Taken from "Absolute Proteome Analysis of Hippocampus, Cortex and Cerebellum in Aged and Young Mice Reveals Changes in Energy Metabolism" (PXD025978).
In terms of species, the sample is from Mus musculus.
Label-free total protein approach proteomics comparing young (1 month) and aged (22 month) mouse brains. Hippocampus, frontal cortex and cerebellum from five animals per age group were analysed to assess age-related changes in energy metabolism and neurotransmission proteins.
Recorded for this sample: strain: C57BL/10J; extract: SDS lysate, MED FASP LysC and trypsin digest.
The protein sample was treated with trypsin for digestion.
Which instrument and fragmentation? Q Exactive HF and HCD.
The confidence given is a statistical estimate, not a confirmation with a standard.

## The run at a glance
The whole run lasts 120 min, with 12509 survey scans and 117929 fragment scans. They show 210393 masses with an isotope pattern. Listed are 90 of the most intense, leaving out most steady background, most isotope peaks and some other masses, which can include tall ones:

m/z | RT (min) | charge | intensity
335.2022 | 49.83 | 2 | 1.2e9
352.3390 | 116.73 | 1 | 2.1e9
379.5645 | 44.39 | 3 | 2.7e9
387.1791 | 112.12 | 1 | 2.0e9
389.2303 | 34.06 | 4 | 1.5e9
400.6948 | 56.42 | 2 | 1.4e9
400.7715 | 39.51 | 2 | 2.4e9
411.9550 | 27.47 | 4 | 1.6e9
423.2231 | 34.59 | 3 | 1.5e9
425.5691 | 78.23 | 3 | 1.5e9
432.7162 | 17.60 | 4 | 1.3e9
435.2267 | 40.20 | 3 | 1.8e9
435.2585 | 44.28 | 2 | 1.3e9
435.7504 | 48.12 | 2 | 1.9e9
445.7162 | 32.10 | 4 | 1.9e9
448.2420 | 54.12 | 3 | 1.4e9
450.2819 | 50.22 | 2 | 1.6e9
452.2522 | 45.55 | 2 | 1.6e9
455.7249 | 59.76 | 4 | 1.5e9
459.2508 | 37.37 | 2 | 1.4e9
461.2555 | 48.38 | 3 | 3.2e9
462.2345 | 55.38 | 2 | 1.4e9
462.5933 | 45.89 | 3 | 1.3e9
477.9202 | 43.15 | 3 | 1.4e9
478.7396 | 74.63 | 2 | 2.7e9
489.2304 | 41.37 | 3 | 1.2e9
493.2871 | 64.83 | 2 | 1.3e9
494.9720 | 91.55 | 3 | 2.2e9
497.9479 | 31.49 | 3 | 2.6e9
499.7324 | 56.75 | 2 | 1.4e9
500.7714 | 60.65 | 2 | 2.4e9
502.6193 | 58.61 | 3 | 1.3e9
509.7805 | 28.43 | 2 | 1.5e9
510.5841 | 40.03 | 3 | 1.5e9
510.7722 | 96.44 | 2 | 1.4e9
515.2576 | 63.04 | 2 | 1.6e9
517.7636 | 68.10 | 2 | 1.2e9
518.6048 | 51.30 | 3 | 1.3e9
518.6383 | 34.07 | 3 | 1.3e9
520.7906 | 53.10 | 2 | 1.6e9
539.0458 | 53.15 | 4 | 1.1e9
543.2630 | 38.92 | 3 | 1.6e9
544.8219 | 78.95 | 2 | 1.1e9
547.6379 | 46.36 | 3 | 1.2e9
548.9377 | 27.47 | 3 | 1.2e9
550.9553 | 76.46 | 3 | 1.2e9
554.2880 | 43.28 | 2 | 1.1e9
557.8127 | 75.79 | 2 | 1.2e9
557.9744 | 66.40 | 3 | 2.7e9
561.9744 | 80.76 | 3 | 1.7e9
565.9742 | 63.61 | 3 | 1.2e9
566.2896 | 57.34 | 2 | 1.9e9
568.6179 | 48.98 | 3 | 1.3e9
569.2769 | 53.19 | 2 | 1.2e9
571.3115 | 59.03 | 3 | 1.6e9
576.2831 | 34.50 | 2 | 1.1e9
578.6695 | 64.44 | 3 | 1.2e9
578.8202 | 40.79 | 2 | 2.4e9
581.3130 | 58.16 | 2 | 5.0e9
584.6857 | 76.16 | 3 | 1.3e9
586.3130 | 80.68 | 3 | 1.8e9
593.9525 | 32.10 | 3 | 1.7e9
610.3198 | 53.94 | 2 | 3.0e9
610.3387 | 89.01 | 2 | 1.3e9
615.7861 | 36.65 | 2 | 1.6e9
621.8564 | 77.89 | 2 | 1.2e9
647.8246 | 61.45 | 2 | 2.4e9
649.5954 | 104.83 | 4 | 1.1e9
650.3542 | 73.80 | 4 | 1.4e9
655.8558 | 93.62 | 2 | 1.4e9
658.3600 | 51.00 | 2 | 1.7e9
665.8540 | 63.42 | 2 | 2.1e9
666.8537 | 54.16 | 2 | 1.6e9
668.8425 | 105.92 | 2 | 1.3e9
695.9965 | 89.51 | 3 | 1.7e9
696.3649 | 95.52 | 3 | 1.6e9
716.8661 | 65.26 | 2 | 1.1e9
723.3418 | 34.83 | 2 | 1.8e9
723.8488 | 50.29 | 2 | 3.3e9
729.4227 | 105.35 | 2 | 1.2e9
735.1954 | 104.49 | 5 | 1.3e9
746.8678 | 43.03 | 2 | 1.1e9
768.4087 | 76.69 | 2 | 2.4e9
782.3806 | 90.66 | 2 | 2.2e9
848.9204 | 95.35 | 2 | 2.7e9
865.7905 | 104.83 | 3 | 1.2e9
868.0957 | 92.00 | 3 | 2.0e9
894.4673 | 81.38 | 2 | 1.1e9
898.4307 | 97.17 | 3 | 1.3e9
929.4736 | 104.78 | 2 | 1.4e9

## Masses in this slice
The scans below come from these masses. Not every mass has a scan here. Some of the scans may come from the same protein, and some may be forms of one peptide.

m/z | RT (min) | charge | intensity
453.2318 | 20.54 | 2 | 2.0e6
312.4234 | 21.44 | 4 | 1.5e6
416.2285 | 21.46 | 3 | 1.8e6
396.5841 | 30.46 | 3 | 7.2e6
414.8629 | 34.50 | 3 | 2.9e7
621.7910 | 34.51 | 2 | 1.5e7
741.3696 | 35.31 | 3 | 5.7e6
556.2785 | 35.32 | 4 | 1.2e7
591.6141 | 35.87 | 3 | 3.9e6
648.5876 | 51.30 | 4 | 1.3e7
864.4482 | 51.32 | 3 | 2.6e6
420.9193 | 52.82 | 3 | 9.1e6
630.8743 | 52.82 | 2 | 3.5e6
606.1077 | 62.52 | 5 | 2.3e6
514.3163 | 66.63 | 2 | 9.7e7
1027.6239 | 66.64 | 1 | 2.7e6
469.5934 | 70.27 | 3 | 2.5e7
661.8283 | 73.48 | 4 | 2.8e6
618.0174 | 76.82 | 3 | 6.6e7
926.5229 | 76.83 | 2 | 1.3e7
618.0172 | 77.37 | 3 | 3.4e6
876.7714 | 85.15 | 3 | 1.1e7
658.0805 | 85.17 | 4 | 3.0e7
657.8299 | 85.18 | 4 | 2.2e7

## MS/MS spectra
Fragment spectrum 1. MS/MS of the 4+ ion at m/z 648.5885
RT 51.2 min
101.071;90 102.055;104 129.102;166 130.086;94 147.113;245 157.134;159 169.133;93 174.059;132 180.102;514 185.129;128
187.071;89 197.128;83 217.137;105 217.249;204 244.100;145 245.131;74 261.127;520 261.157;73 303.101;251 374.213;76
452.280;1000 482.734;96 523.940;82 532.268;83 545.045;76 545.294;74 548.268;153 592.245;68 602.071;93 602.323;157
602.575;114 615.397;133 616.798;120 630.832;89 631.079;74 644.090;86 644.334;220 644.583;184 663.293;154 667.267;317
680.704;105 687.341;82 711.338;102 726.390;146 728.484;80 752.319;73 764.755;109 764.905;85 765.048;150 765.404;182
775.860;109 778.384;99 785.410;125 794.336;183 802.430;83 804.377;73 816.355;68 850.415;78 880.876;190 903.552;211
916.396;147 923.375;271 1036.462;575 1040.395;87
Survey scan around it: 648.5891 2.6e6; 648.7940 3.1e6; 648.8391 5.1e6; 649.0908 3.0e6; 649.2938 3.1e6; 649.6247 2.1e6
Fragment assignments: 147.113 (y1); 644.334 (p-NH3^4); 644.583 (p-NH3^4 M+1); 129.102 (y1-H2O); 602.323 (y20^4 M+1); 726.390 (y18^3); 615.397 (y5); 602.575 (y20^4 M+2); 775.860 (b13^2); 680.704 (y17^3); 102.055 (Imm-E); 711.338 (b12^2); 482.734 (b8^2); 130.086 (y1-NH3); 602.071 (y20^4); 101.071 (Imm-Q); 630.832 (y21^4); 187.071 (b2); 644.090 (p-H2O^4); 764.905 (y13^2); 532.268 (b9^2); 802.430 (y20^3); 728.484 (y6); 631.079 (y21^4 M+1); 804.377 (b14^2)
Potential peptides: {"ADLDHQRQVTQEEGQQLARQLK": "confident"}
Probably mixed in: LM[Oxidation]IEMDGTENK (2+, m/z 648.79): 261.127 (b2); 261.157 (y2); 374.213 (b3); 548.268 (y5); 663.293 (y6); 794.336 (y7); 923.375 (y8); 1036.462 (y9)

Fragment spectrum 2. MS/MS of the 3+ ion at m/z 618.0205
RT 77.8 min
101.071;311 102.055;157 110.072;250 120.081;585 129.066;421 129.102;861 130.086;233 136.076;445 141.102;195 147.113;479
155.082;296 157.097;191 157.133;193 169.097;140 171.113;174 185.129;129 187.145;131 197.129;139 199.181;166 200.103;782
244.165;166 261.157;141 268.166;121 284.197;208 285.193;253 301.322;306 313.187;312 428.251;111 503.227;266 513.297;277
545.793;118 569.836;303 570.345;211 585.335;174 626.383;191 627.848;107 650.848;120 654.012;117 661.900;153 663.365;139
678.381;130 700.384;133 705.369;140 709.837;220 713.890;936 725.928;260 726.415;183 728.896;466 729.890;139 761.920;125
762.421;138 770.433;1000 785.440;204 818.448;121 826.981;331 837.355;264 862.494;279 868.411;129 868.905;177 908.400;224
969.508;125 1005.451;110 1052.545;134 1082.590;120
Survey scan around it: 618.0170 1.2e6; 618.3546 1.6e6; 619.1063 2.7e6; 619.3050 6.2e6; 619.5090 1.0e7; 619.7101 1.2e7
Fragment assignments: 770.433 (y15^2); 713.890 (y14^2); 200.103 (b3); 129.066 (b2); 826.981 (y16^2); 313.187 (b4); 101.071 (a2); 862.494 (y17^2); 725.928 (b15^2); 285.193 (a4); 663.365 (y13^2); 762.421 (y15-NH3^2 M+1); 761.920 (y15-NH3^2); 627.848 (y12^2)
Potential peptides: {"GAALITAVGVRLRGDPTNA": "fairly confident"}

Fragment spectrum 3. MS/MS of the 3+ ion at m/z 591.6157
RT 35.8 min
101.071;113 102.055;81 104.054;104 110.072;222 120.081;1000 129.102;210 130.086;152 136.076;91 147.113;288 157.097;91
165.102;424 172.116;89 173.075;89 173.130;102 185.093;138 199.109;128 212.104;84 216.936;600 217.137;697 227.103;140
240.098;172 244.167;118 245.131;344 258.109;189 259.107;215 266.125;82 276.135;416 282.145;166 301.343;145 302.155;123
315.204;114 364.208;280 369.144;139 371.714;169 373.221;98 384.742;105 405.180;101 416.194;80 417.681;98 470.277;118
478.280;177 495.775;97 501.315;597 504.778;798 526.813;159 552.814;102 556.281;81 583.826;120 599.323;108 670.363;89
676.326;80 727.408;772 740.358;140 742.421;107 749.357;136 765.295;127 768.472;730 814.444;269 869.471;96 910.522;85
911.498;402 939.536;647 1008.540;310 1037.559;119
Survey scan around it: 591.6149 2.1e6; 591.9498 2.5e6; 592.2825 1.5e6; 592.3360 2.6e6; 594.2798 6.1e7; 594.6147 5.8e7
Fragment assignments: 120.081 (Imm-F); 504.778 (y9^2); 727.408 (y6); 501.315 (y4); 276.135 (b2); 911.498 (y8); 1008.540 (y9); 147.113 (y1); 364.208 (y6^2); 814.444 (y7); 259.107 (b2-NH3); 129.102 (y1-H2O); 258.109 (internal QE); 240.098 (internal QE-H2O); 282.145 (internal PPS); 130.086 (y1-NH3); 740.358 (y13-H2O^2); 227.103 (internal PE); 185.093 (internal PS); 749.357 (y13^2); 199.109 (internal PT); 765.295 (b6); 101.071 (Imm-Q); 405.180 (b3); 495.775 (y9-H2O^2); 157.097 (internal PS-CO); 102.055 (Imm-E); 556.281 (y10^2); 676.326 (y12-NH3^2)
Potential peptides: {"FQEQECPPSPEPTRK": "confident"}
Probably mixed in: MLGNPSRLPAK (2+, m/z 592.33): 245.131 (b2); 302.155 (b3); 315.204 (y3); 416.194 (b4); 768.472 (y7); 869.471 (b8); 939.536 (y9); 1037.559 (b10)

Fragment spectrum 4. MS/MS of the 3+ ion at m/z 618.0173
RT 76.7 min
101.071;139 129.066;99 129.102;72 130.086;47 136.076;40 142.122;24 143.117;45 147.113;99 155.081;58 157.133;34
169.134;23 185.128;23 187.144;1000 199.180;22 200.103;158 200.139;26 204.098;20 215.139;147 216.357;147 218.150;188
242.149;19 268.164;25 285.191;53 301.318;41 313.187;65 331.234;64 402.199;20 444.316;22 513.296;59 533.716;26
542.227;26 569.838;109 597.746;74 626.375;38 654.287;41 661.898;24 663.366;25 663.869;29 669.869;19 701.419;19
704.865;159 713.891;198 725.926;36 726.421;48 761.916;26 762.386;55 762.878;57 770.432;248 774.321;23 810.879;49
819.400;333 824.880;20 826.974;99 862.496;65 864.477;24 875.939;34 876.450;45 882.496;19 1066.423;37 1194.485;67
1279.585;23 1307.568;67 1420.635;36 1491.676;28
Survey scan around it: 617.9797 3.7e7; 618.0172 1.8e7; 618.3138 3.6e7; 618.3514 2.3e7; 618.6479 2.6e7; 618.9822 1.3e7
The same precursor as scan 2. The peaks in common include that scan's b3, b4, b15^2, y13^2, y14^2, y15^2, y16^2 and y17^2.
Fragment assignments: 770.432 (y15^2); 713.891 (y14^2); 200.103 (b3); 101.071 (a2); 129.066 (b2); 826.974 (y16^2); 862.496 (y17^2); 313.187 (b4); 285.191 (a4); 725.926 (b15^2); 663.869 (y13^2 M+1); 761.916 (y15-NH3^2); 663.366 (y13^2); 402.199 (y4); 204.098 (y2)
Potential peptides: {"GAALITAVGVRLRGDPTNA": "fairly confident"}
Probably mixed in: TLNDMRQEYEQLIAK (3+, m/z 617.98): 147.113 (y1); 215.139 (b2); 218.150 (y2); 331.234 (y3); 444.316 (y4); 701.419 (y6); 864.477 (y7)

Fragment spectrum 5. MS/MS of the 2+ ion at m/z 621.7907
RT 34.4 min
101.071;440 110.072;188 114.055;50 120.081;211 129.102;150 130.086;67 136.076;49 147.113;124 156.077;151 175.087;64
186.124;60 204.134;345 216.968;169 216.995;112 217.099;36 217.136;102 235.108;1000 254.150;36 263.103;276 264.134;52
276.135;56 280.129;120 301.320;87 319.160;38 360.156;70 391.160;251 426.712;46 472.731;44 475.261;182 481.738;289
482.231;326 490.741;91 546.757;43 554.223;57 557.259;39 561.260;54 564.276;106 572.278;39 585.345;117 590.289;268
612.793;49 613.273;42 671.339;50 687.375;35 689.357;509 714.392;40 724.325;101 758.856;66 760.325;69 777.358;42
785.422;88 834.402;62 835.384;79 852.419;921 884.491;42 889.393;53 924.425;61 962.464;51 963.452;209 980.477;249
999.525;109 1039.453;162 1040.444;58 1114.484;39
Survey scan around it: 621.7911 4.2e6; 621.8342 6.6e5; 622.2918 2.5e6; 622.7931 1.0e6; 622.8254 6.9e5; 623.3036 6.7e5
Fragment assignments: 235.108 (a2); 852.419 (y7); 689.357 (y6); 101.071 (Imm-Q); 204.134 (y2); 482.231 (y8-NH3^2); 481.738 (y8-H2O^2); 263.103 (b2); 590.289 (y5); 391.160 (b3); 980.477 (y8); 120.081 (Imm-F); 963.452 (y8-NH3); 475.261 (y4); 1039.453 (b8); 129.102 (y1-H2O); 147.113 (y1); 564.276 (y9^2); 490.741 (y8^2); 835.384 (y7-NH3); 130.086 (y1-NH3); 834.402 (y7-H2O); 924.425 (b7); 186.124 (y2-H2O); 554.223 (b4); 276.135 (internal FQ); 962.464 (y8-H2O); 671.339 (y6-H2O); 136.076 (Imm-Y); 426.712 (y7^2); 613.273 (p-NH3^2); 572.278 (y5-H2O); 319.160 (y3)
Potential peptides: {"DFQYVDRDGK": "confident"}

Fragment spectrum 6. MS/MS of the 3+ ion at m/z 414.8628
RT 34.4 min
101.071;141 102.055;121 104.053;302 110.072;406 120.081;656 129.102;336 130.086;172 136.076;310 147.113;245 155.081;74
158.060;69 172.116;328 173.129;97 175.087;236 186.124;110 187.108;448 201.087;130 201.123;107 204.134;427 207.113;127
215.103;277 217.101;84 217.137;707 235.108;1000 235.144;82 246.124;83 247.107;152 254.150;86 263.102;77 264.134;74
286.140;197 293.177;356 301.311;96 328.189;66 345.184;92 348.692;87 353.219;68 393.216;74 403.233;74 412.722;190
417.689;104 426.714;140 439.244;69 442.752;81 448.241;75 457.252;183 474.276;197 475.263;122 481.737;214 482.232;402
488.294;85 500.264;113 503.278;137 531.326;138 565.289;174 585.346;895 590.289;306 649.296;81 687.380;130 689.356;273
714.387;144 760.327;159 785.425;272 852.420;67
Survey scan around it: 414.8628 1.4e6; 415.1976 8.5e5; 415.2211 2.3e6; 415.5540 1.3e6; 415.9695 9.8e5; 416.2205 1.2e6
The same neutral mass as scan 5, at another charge and at about the same time. Shared peaks include that scan's b2, y1, y2, y4, y5, y6, y7 and y7^2.
Fragment assignments: 235.108 (a2); 120.081 (Imm-F); 187.108 (y2-NH3); 204.134 (y2); 482.232 (y8-NH3^2); 129.102 (y1-H2O); 136.076 (Imm-Y); 590.289 (y5); 689.356 (y6); 147.113 (y1); 481.737 (y8-H2O^2); 457.252 (y4-H2O); 130.086 (y1-NH3); 101.071 (Imm-Q); 426.714 (y7^2); 475.263 (y4); 186.124 (y2-H2O); 345.184 (y6^2); 263.102 (b2); 852.420 (y7)
Potential peptides: {"DFQYVDRDGK": "confident"}
Probably mixed in: MIDVAEPGQRK (3+, m/z 415.22): 488.294 (y4); 585.346 (y5); 714.387 (y6); 785.425 (y7)

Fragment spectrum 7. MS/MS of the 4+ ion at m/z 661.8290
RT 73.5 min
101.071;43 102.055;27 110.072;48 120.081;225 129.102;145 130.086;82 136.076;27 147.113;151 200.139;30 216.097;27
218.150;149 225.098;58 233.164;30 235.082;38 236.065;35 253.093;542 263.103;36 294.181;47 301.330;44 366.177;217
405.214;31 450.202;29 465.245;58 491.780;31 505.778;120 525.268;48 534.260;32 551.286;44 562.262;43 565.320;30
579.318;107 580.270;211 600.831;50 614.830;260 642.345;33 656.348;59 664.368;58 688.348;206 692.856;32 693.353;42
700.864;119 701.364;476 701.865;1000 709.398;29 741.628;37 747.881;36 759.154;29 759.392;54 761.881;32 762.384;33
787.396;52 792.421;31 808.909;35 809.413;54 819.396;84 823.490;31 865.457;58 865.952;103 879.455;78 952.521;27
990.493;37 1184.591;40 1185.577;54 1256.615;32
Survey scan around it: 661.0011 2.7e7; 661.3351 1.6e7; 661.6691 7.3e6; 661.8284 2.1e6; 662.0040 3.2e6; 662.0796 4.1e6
Fragment assignments: 614.830 (b11^2); 120.081 (Imm-F); 688.348 (b12^2); 147.113 (y1); 129.102 (y1-H2O); 505.778 (b9^2); 579.318 (b10^2); 819.396 (b14^2); 130.086 (y1-NH3); 879.455 (y7); 664.368 (y5); 294.181 (y2); 551.286 (y4); 101.071 (Imm-Q); 990.493 (y8-NH3); 762.384 (b13^2 M+1); 534.260 (y4-NH3); 761.881 (b13^2); 405.214 (y3-H2O); 792.421 (y6); 102.055 (Imm-E)
Potential peptides: {"RPQRATSNVFAM[Oxidation]FDQSQIQEFK": "confident"}

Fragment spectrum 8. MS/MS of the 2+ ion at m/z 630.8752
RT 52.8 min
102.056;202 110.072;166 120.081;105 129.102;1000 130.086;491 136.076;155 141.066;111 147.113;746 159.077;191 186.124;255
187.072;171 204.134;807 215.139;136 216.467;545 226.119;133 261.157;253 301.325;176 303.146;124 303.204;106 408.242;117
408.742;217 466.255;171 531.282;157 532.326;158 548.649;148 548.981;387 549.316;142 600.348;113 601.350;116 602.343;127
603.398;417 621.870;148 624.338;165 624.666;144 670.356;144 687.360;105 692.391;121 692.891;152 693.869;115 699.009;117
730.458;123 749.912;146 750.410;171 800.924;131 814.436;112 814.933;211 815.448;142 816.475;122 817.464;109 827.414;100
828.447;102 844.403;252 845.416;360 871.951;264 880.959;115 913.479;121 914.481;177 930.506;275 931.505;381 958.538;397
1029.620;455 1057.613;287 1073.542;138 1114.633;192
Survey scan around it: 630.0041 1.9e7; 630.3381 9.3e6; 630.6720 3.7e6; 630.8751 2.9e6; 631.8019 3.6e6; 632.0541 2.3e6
Fragment assignments: 129.102 (y1-H2O); 204.134 (y2); 147.113 (y1); 130.086 (y1-NH3); 1029.620 (a11); 958.538 (b10); 1057.613 (b11); 186.124 (y2-H2O); 1114.633 (b12); 532.326 (b4); 531.282 (y7); 136.076 (Imm-Y); 621.870 (p-H2O^2); 549.316 (b12-NH3^2); 303.146 (b2-NH3); 730.458 (b6); 303.204 (y3)
Potential peptides: {"YRLVVVGGGGVGK": "fairly confident"}

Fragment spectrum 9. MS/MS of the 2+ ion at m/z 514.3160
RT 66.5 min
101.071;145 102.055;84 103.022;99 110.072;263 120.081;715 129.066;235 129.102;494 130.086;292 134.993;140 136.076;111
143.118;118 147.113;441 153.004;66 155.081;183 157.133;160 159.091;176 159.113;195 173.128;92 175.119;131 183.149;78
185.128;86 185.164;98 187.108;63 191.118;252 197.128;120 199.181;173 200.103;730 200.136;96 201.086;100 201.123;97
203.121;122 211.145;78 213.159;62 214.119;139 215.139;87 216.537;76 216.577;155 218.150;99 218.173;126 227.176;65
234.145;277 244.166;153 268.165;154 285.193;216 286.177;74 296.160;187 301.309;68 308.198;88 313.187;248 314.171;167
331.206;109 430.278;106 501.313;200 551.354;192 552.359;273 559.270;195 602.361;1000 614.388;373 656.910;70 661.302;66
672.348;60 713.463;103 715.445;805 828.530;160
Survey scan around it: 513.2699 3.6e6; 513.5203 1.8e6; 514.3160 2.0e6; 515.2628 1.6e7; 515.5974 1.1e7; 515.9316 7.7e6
Relative to scan 4, the neutral mass is about 824.41 Da lighter. The peaks in common include scan 4's b2, b3 and b4.
Fragment assignments: 602.361 (y6); 715.445 (y7); 200.103 (b3); 313.187 (b4); 129.066 (b2); 285.193 (a4); 501.313 (y5); 828.530 (y8); 268.165 (internal ITA-H2O); 101.071 (a2); 175.119 (y1); 331.206 (y3); 430.278 (y4); 286.177 (internal ITA)
Potential peptides: {"GAALITAVGVR": "confident"}

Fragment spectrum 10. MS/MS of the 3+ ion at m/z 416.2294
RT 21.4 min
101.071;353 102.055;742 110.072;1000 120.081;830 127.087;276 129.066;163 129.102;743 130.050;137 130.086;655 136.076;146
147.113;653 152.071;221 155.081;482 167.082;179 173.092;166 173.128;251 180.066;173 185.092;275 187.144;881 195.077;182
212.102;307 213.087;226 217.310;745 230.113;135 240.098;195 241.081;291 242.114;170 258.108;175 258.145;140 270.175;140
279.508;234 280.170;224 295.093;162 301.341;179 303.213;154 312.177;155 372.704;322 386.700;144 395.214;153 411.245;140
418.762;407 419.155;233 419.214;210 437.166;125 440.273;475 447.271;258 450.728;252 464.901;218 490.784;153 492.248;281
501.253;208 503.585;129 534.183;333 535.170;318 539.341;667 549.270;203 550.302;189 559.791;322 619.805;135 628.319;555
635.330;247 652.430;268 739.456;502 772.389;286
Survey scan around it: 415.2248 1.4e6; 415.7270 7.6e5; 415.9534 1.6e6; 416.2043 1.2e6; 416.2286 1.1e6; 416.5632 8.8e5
Fragment assignments: 110.072 (Imm-H); 120.081 (Imm-F); 129.102 (y1-H2O); 130.086 (y1-NH3); 147.113 (y1); 101.071 (Imm-Q); 772.389 (b6); 492.248 (b8-H2O^2); 450.728 (b7^2); 635.330 (b5); 501.253 (b8^2); 550.302 (y9^2); 386.700 (b6^2)
Potential peptides: {"FSRIMHQTVK": "confident"}

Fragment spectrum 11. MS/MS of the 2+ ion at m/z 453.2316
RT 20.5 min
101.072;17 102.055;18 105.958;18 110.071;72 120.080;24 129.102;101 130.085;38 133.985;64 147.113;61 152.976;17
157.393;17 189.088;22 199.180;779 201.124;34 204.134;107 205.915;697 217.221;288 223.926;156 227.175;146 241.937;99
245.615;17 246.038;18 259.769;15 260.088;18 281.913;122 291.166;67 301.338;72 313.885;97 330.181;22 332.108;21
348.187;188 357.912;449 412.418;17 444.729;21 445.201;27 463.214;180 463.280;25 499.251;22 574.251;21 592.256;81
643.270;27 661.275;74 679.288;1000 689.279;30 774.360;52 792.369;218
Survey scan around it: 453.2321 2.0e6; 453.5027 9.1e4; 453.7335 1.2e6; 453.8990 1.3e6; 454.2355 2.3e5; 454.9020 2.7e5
Fragment assignments: 679.288 (y7); 199.180 (a2); 792.369 (y8); 348.187 (y4); 463.214 (y5); 227.175 (b2); 204.134 (y2); 129.102 (y1-H2O); 592.256 (y6); 661.275 (y7-H2O); 291.166 (y3); 147.113 (y1); 774.360 (y8-H2O); 130.085 (y1-NH3); 201.124 (internal LS); 445.201 (y5-H2O); 330.181 (y4-H2O); 574.251 (y6-H2O); 332.108 (internal SED); 102.055 (Imm-E); 260.088 (internal DGS)
Potential peptides: {"LLSEDGSGK": "confident"}

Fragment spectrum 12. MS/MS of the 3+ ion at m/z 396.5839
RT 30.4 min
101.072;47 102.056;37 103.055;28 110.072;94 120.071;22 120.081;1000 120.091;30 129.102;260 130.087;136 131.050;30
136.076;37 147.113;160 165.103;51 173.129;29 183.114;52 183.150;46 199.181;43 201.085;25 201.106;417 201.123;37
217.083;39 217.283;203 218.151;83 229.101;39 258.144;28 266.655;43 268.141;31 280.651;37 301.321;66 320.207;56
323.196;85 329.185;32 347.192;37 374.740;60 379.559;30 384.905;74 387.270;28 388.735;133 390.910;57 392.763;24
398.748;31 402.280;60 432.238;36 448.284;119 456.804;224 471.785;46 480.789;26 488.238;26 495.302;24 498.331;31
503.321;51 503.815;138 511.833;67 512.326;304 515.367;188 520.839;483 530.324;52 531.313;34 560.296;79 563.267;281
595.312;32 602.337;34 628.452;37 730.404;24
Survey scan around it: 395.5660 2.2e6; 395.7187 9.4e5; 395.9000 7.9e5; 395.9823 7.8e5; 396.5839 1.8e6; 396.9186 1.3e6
Fragment assignments: 120.081 (Imm-F); 520.839 (y8^2); 512.326 (y8-NH3^2); 129.102 (y1-H2O); 456.804 (y7^2); 515.367 (y4); 147.113 (y1); 130.087 (y1-NH3); 560.296 (b4); 402.280 (y3); 390.910 (p-NH3^3); 101.072 (Imm-Q); 471.785 (b7^2); 280.651 (b4^2); 628.452 (y5); 432.238 (b3)
Potential peptides: {"FQRQILRVK": "confident"}

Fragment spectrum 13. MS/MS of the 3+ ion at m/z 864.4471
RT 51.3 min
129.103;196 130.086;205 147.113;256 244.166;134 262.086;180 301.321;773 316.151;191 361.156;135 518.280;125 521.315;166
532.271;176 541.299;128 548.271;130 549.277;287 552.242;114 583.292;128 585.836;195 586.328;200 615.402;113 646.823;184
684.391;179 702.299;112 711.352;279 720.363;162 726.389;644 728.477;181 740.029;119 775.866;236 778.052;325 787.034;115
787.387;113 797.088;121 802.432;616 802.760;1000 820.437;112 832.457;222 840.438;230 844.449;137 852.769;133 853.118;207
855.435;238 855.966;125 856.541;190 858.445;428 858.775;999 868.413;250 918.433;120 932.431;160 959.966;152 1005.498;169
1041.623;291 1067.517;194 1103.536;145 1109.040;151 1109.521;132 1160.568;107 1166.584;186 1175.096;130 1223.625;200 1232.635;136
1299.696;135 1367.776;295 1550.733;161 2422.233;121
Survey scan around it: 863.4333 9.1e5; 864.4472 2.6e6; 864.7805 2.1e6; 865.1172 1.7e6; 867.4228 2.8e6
The same neutral mass as scan 1, at another charge and at about the same time. The peaks in common include scan 1's b9^2, b12^2, b13^2, y1, y5, y6 and y20^3.
Fragment assignments: 802.760 (y20^3 M+1); 858.775 (p-NH3^3); 802.432 (y20^3); 858.445 (p-H2O^3); 1041.623 (y9); 711.352 (b12^2); 147.113 (y1); 868.413 (b15^2); 775.866 (b13^2); 130.086 (y1-NH3); 129.103 (y1-H2O); 585.836 (y10^2); 856.541 (y7); 1166.584 (b20^2); 646.823 (b11^2); 728.477 (y6); 532.271 (b9^2); 521.315 (y9^2); 1550.733 (b13); 932.431 (b16^2); 1299.696 (y11); 552.242 (b5); 615.402 (y5)
Potential peptides: {"ADLDHQRQVTQEEGQQLARQLK": "fairly confident"}

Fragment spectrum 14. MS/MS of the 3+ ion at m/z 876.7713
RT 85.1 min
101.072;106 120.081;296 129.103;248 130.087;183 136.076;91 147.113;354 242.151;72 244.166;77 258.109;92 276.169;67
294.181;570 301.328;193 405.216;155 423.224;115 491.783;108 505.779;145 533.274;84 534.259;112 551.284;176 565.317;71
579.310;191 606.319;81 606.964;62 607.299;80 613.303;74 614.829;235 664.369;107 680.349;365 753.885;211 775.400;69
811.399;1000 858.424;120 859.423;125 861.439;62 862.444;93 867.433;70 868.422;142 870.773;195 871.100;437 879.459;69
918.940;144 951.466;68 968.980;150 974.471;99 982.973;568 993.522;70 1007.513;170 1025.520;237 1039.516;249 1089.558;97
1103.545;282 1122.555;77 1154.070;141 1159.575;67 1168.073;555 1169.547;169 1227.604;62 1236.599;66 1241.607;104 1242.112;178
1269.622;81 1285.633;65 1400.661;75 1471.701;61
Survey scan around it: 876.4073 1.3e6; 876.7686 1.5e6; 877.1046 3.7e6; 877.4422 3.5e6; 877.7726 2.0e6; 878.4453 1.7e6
Relative to scan 7, this peptide measures about 15.99 Da lighter. The peaks in common include that scan's b9^2, b10^2, b11^2, y1, y2, y4, y5 and y7. Moved by the same mass, divided by the ion's charge: that scan's b12^2 to 680.349, b13^2 to 753.885, b14^2 to 811.399.
Fragment assignments: 811.399 (b14^2); 294.181 (y2); 982.973 (b17^2); 1168.073 (b20^2); 871.100 (p-NH3^3); 680.349 (b12^2); 147.113 (y1); 120.081 (Imm-F); 1103.545 (b19^2); 1039.516 (b18^2); 129.103 (y1-H2O); 614.829 (b11^2); 753.885 (b13^2); 870.773 (p-H2O^3); 579.310 (b10^2); 130.087 (y1-NH3); 1242.112 (b21^2 M+1); 551.284 (y4); 1007.513 (y8); 405.216 (y3-H2O); 505.779 (b9^2); 918.940 (b16^2); 859.423 (y14^2); 423.224 (y3); 534.259 (y4-NH3); 664.369 (y5); 101.072 (Imm-Q); 1241.607 (b21^2); 974.471 (b17-NH3^2); 862.444 (y7-NH3); 258.109 (internal QE); 533.274 (y4-H2O); 606.319 (b11-NH3^2); 1269.622 (y10); 1122.555 (y9); 1400.661 (y11); 242.151 (internal QI); 993.522 (b9-NH3); 775.400 (y6-NH3); 879.459 (y7); 276.169 (y2-H2O); 1159.575 (b20-NH3^2); 1236.599 (y21^2); 861.439 (y7-H2O); 1227.604 (y21-H2O^2); 1471.701 (y12)
Potential peptides: {"RPQRATSNVFAMFDQSQIQEFK": "confident"}

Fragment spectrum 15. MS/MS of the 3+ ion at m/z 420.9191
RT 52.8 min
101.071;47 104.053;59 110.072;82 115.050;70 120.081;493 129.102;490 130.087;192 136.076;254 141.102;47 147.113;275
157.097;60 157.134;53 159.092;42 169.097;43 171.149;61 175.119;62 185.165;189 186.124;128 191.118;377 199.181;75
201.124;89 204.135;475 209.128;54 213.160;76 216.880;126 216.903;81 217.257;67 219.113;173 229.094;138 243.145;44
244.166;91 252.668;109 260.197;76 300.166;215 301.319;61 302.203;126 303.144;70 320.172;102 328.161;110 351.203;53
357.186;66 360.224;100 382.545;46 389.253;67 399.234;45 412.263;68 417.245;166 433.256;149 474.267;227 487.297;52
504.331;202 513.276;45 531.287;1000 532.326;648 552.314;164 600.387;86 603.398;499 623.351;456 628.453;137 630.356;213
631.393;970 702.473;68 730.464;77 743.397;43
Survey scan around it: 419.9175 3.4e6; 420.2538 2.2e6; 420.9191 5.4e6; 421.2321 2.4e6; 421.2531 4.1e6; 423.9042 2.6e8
Same neutral mass as scan 8, at another charge and at about the same time. The peaks in common include that scan's b4, b6, y1, y2 and y7.
Fragment assignments: 531.287 (y7); 631.393 (b5); 532.326 (b4); 603.398 (a5); 129.102 (y1-H2O); 204.135 (y2); 147.113 (y1); 136.076 (Imm-Y); 474.267 (y6); 630.356 (y8); 504.331 (a4); 130.087 (y1-NH3); 185.165 (internal LV-CO); 417.245 (y5); 433.256 (b3); 229.094 (internal GGGG); 186.124 (y2-H2O); 320.172 (b2); 360.224 (y4); 730.464 (b6); 213.160 (internal LV); 115.050 (internal GG); 303.144 (b2-NH3); 157.097 (internal VG); 209.128 (y5^2)
Potential peptides: {"YRLVVVGGGGVGK": "confident"}

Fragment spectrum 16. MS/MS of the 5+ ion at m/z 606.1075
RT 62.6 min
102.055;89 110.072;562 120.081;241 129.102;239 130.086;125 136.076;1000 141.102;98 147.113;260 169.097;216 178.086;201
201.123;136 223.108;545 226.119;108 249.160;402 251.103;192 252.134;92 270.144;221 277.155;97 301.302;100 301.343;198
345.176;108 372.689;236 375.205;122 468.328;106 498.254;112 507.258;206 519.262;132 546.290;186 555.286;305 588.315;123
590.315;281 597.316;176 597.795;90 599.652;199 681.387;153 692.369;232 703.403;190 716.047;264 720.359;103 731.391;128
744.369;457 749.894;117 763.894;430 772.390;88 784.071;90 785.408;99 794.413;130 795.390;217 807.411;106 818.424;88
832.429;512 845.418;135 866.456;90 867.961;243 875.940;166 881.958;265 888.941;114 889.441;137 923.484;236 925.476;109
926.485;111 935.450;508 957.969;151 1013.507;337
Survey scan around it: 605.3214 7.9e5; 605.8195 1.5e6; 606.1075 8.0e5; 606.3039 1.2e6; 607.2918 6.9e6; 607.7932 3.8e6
Fragment assignments: none
Potential peptides: unidentified

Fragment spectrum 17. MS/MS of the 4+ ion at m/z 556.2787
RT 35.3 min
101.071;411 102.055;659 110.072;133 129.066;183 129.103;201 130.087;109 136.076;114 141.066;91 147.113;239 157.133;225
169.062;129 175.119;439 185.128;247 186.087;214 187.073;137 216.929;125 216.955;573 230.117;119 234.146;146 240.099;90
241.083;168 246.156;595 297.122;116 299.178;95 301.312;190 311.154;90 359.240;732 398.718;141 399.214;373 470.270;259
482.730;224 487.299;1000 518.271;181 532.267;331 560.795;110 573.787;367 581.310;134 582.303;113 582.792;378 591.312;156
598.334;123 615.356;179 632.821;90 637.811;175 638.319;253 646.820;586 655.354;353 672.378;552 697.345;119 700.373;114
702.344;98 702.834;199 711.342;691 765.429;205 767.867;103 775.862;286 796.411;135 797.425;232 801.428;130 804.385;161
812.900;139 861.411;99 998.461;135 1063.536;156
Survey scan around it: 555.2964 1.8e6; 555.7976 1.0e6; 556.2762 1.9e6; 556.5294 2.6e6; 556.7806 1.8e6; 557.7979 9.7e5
Compared with scan 13, the neutral mass is about 369.23 Da lighter. Shared peaks include scan 13's b9^2, b11^2, b12^2 and b13^2. Shifted by that mass: scan 13's y6 to 359.240 (y3 here), y7 to 487.299 (y4 here), y9 to 672.378 (y6 here).
Fragment assignments: 487.299 (y4); 359.240 (y3); 711.342 (b12^2); 102.055 (Imm-E); 246.156 (y2); 646.820 (b11^2); 672.378 (y6); 175.119 (y1); 101.071 (Imm-Q); 582.792 (b10^2); 573.787 (b10-H2O^2); 655.354 (y6-NH3); 532.267 (b9^2); 775.862 (b13^2); 470.270 (y4-NH3); 185.128 (internal LA); 157.133 (internal LA-CO); 482.730 (b8^2); 186.087 (internal GQ); 702.834 (b12-NH3^2); 615.356 (y5); 637.811 (b11-H2O^2); 1063.536 (b9); 187.073 (b2); 110.072 (Imm-H); 801.428 (y7); 169.062 (b2-H2O); 598.334 (y5-NH3); 702.344 (b12-H2O^2)
Potential peptides: {"ADLDHQRQVTQEEGQQLAR": "confident"}

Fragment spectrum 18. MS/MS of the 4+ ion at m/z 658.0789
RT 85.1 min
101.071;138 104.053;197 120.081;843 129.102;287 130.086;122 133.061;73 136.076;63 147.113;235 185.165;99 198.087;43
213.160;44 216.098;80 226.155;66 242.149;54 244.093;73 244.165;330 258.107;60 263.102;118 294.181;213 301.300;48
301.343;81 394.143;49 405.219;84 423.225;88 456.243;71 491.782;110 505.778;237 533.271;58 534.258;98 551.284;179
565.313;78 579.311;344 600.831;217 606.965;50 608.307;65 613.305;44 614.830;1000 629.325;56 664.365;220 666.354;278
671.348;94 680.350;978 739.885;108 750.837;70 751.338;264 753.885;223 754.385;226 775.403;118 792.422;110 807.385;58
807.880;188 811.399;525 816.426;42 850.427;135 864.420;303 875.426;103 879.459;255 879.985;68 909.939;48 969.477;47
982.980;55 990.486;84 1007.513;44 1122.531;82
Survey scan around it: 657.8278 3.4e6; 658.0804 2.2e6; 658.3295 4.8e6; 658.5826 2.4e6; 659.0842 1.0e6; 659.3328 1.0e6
Fragment assignments: 614.830 (b11^2); 680.350 (b12^2); 120.081 (Imm-F); 811.399 (b14^2); 579.311 (b10^2); 129.102 (y1-H2O); 879.459 (y7); 505.778 (b9^2); 147.113 (y1); 754.385 (b13^2 M+1); 753.885 (b13^2); 664.365 (y5); 294.181 (y2); 104.053 (Imm-M); 551.284 (y4); 101.071 (Imm-Q); 130.086 (y1-NH3); 263.102 (internal FD); 775.403 (y6-NH3); 792.422 (y6); 875.426 (b15^2); 534.258 (y4-NH3); 671.348 (b12-H2O^2); 423.225 (y3); 990.486 (y8-NH3); 1122.531 (y9); 216.098 (internal QS); 244.093 (internal DQ); 456.243 (b8^2); 258.107 (internal QE); 533.271 (y4-H2O); 982.980 (b17^2); 242.149 (internal QI); 394.143 (internal MFD); 909.939 (b16-H2O^2); 1007.513 (y8); 198.087 (internal QS-H2O)
Potential peptides: {"RPQRATSNVFAMFDQSQIQEFK at M+1": "confident"}

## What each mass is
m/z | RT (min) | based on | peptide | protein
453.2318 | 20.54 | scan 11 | LLSEDGSGK | Hk1
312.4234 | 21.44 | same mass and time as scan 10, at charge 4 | FSRIMHQTVK | Hk1
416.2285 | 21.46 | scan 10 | FSRIMHQTVK | Hk1
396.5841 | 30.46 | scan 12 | FQRQILRVK | Rras2
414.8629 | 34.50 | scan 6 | DFQYVDRDGK | Epn1
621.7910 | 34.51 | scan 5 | DFQYVDRDGK | Epn1
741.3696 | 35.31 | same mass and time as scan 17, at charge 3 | ADLDHQRQVTQEEGQQLAR | Rras2
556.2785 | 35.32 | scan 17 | ADLDHQRQVTQEEGQQLAR | Rras2
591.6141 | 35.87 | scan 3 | FQEQECPPSPEPTRK | Rras2
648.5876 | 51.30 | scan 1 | ADLDHQRQVTQEEGQQLARQLK | Rras2
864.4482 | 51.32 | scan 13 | ADLDHQRQVTQEEGQQLARQLK | Rras2
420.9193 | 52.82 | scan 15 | YRLVVVGGGGVGK | Rras2
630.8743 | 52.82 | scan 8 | YRLVVVGGGGVGK | Rras2
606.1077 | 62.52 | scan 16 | unlabelled | -
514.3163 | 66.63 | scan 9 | GAALITAVGVR | Hk1
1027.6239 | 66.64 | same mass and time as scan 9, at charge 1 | GAALITAVGVR | Hk1
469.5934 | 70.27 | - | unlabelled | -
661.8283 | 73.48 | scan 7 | RPQRATSNVFAM[Oxidation]FDQSQIQEFK | Myl12b (or a close relative)
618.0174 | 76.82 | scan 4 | GAALITAVGVRLRGDPTNA | Hk1
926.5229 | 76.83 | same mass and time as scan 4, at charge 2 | GAALITAVGVRLRGDPTNA | Hk1
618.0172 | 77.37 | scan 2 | GAALITAVGVRLRGDPTNA | Hk1
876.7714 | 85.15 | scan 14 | RPQRATSNVFAMFDQSQIQEFK | Myl12b (or a close relative)
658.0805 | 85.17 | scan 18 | RPQRATSNVFAMFDQSQIQEFK at M+1 | Myl12b (or a close relative)
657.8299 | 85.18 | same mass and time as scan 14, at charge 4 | RPQRATSNVFAMFDQSQIQEFK | Myl12b (or a close relative)

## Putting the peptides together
- Scans 1, 3, 8, 12, 13, 15 and 17: 5 peptides of Ras-related protein R-Ras2 (Rras2, P62071). These scans cover residues 15-27, 107-115, 129-150 and 178-192 of its 204 residues.
- Scans 2, 4, 9, 10 and 11: 4 peptides of Hexokinase-1 (Hk1, P17710). These scans cover residues 927-936 and 947-974 of its 974 residues.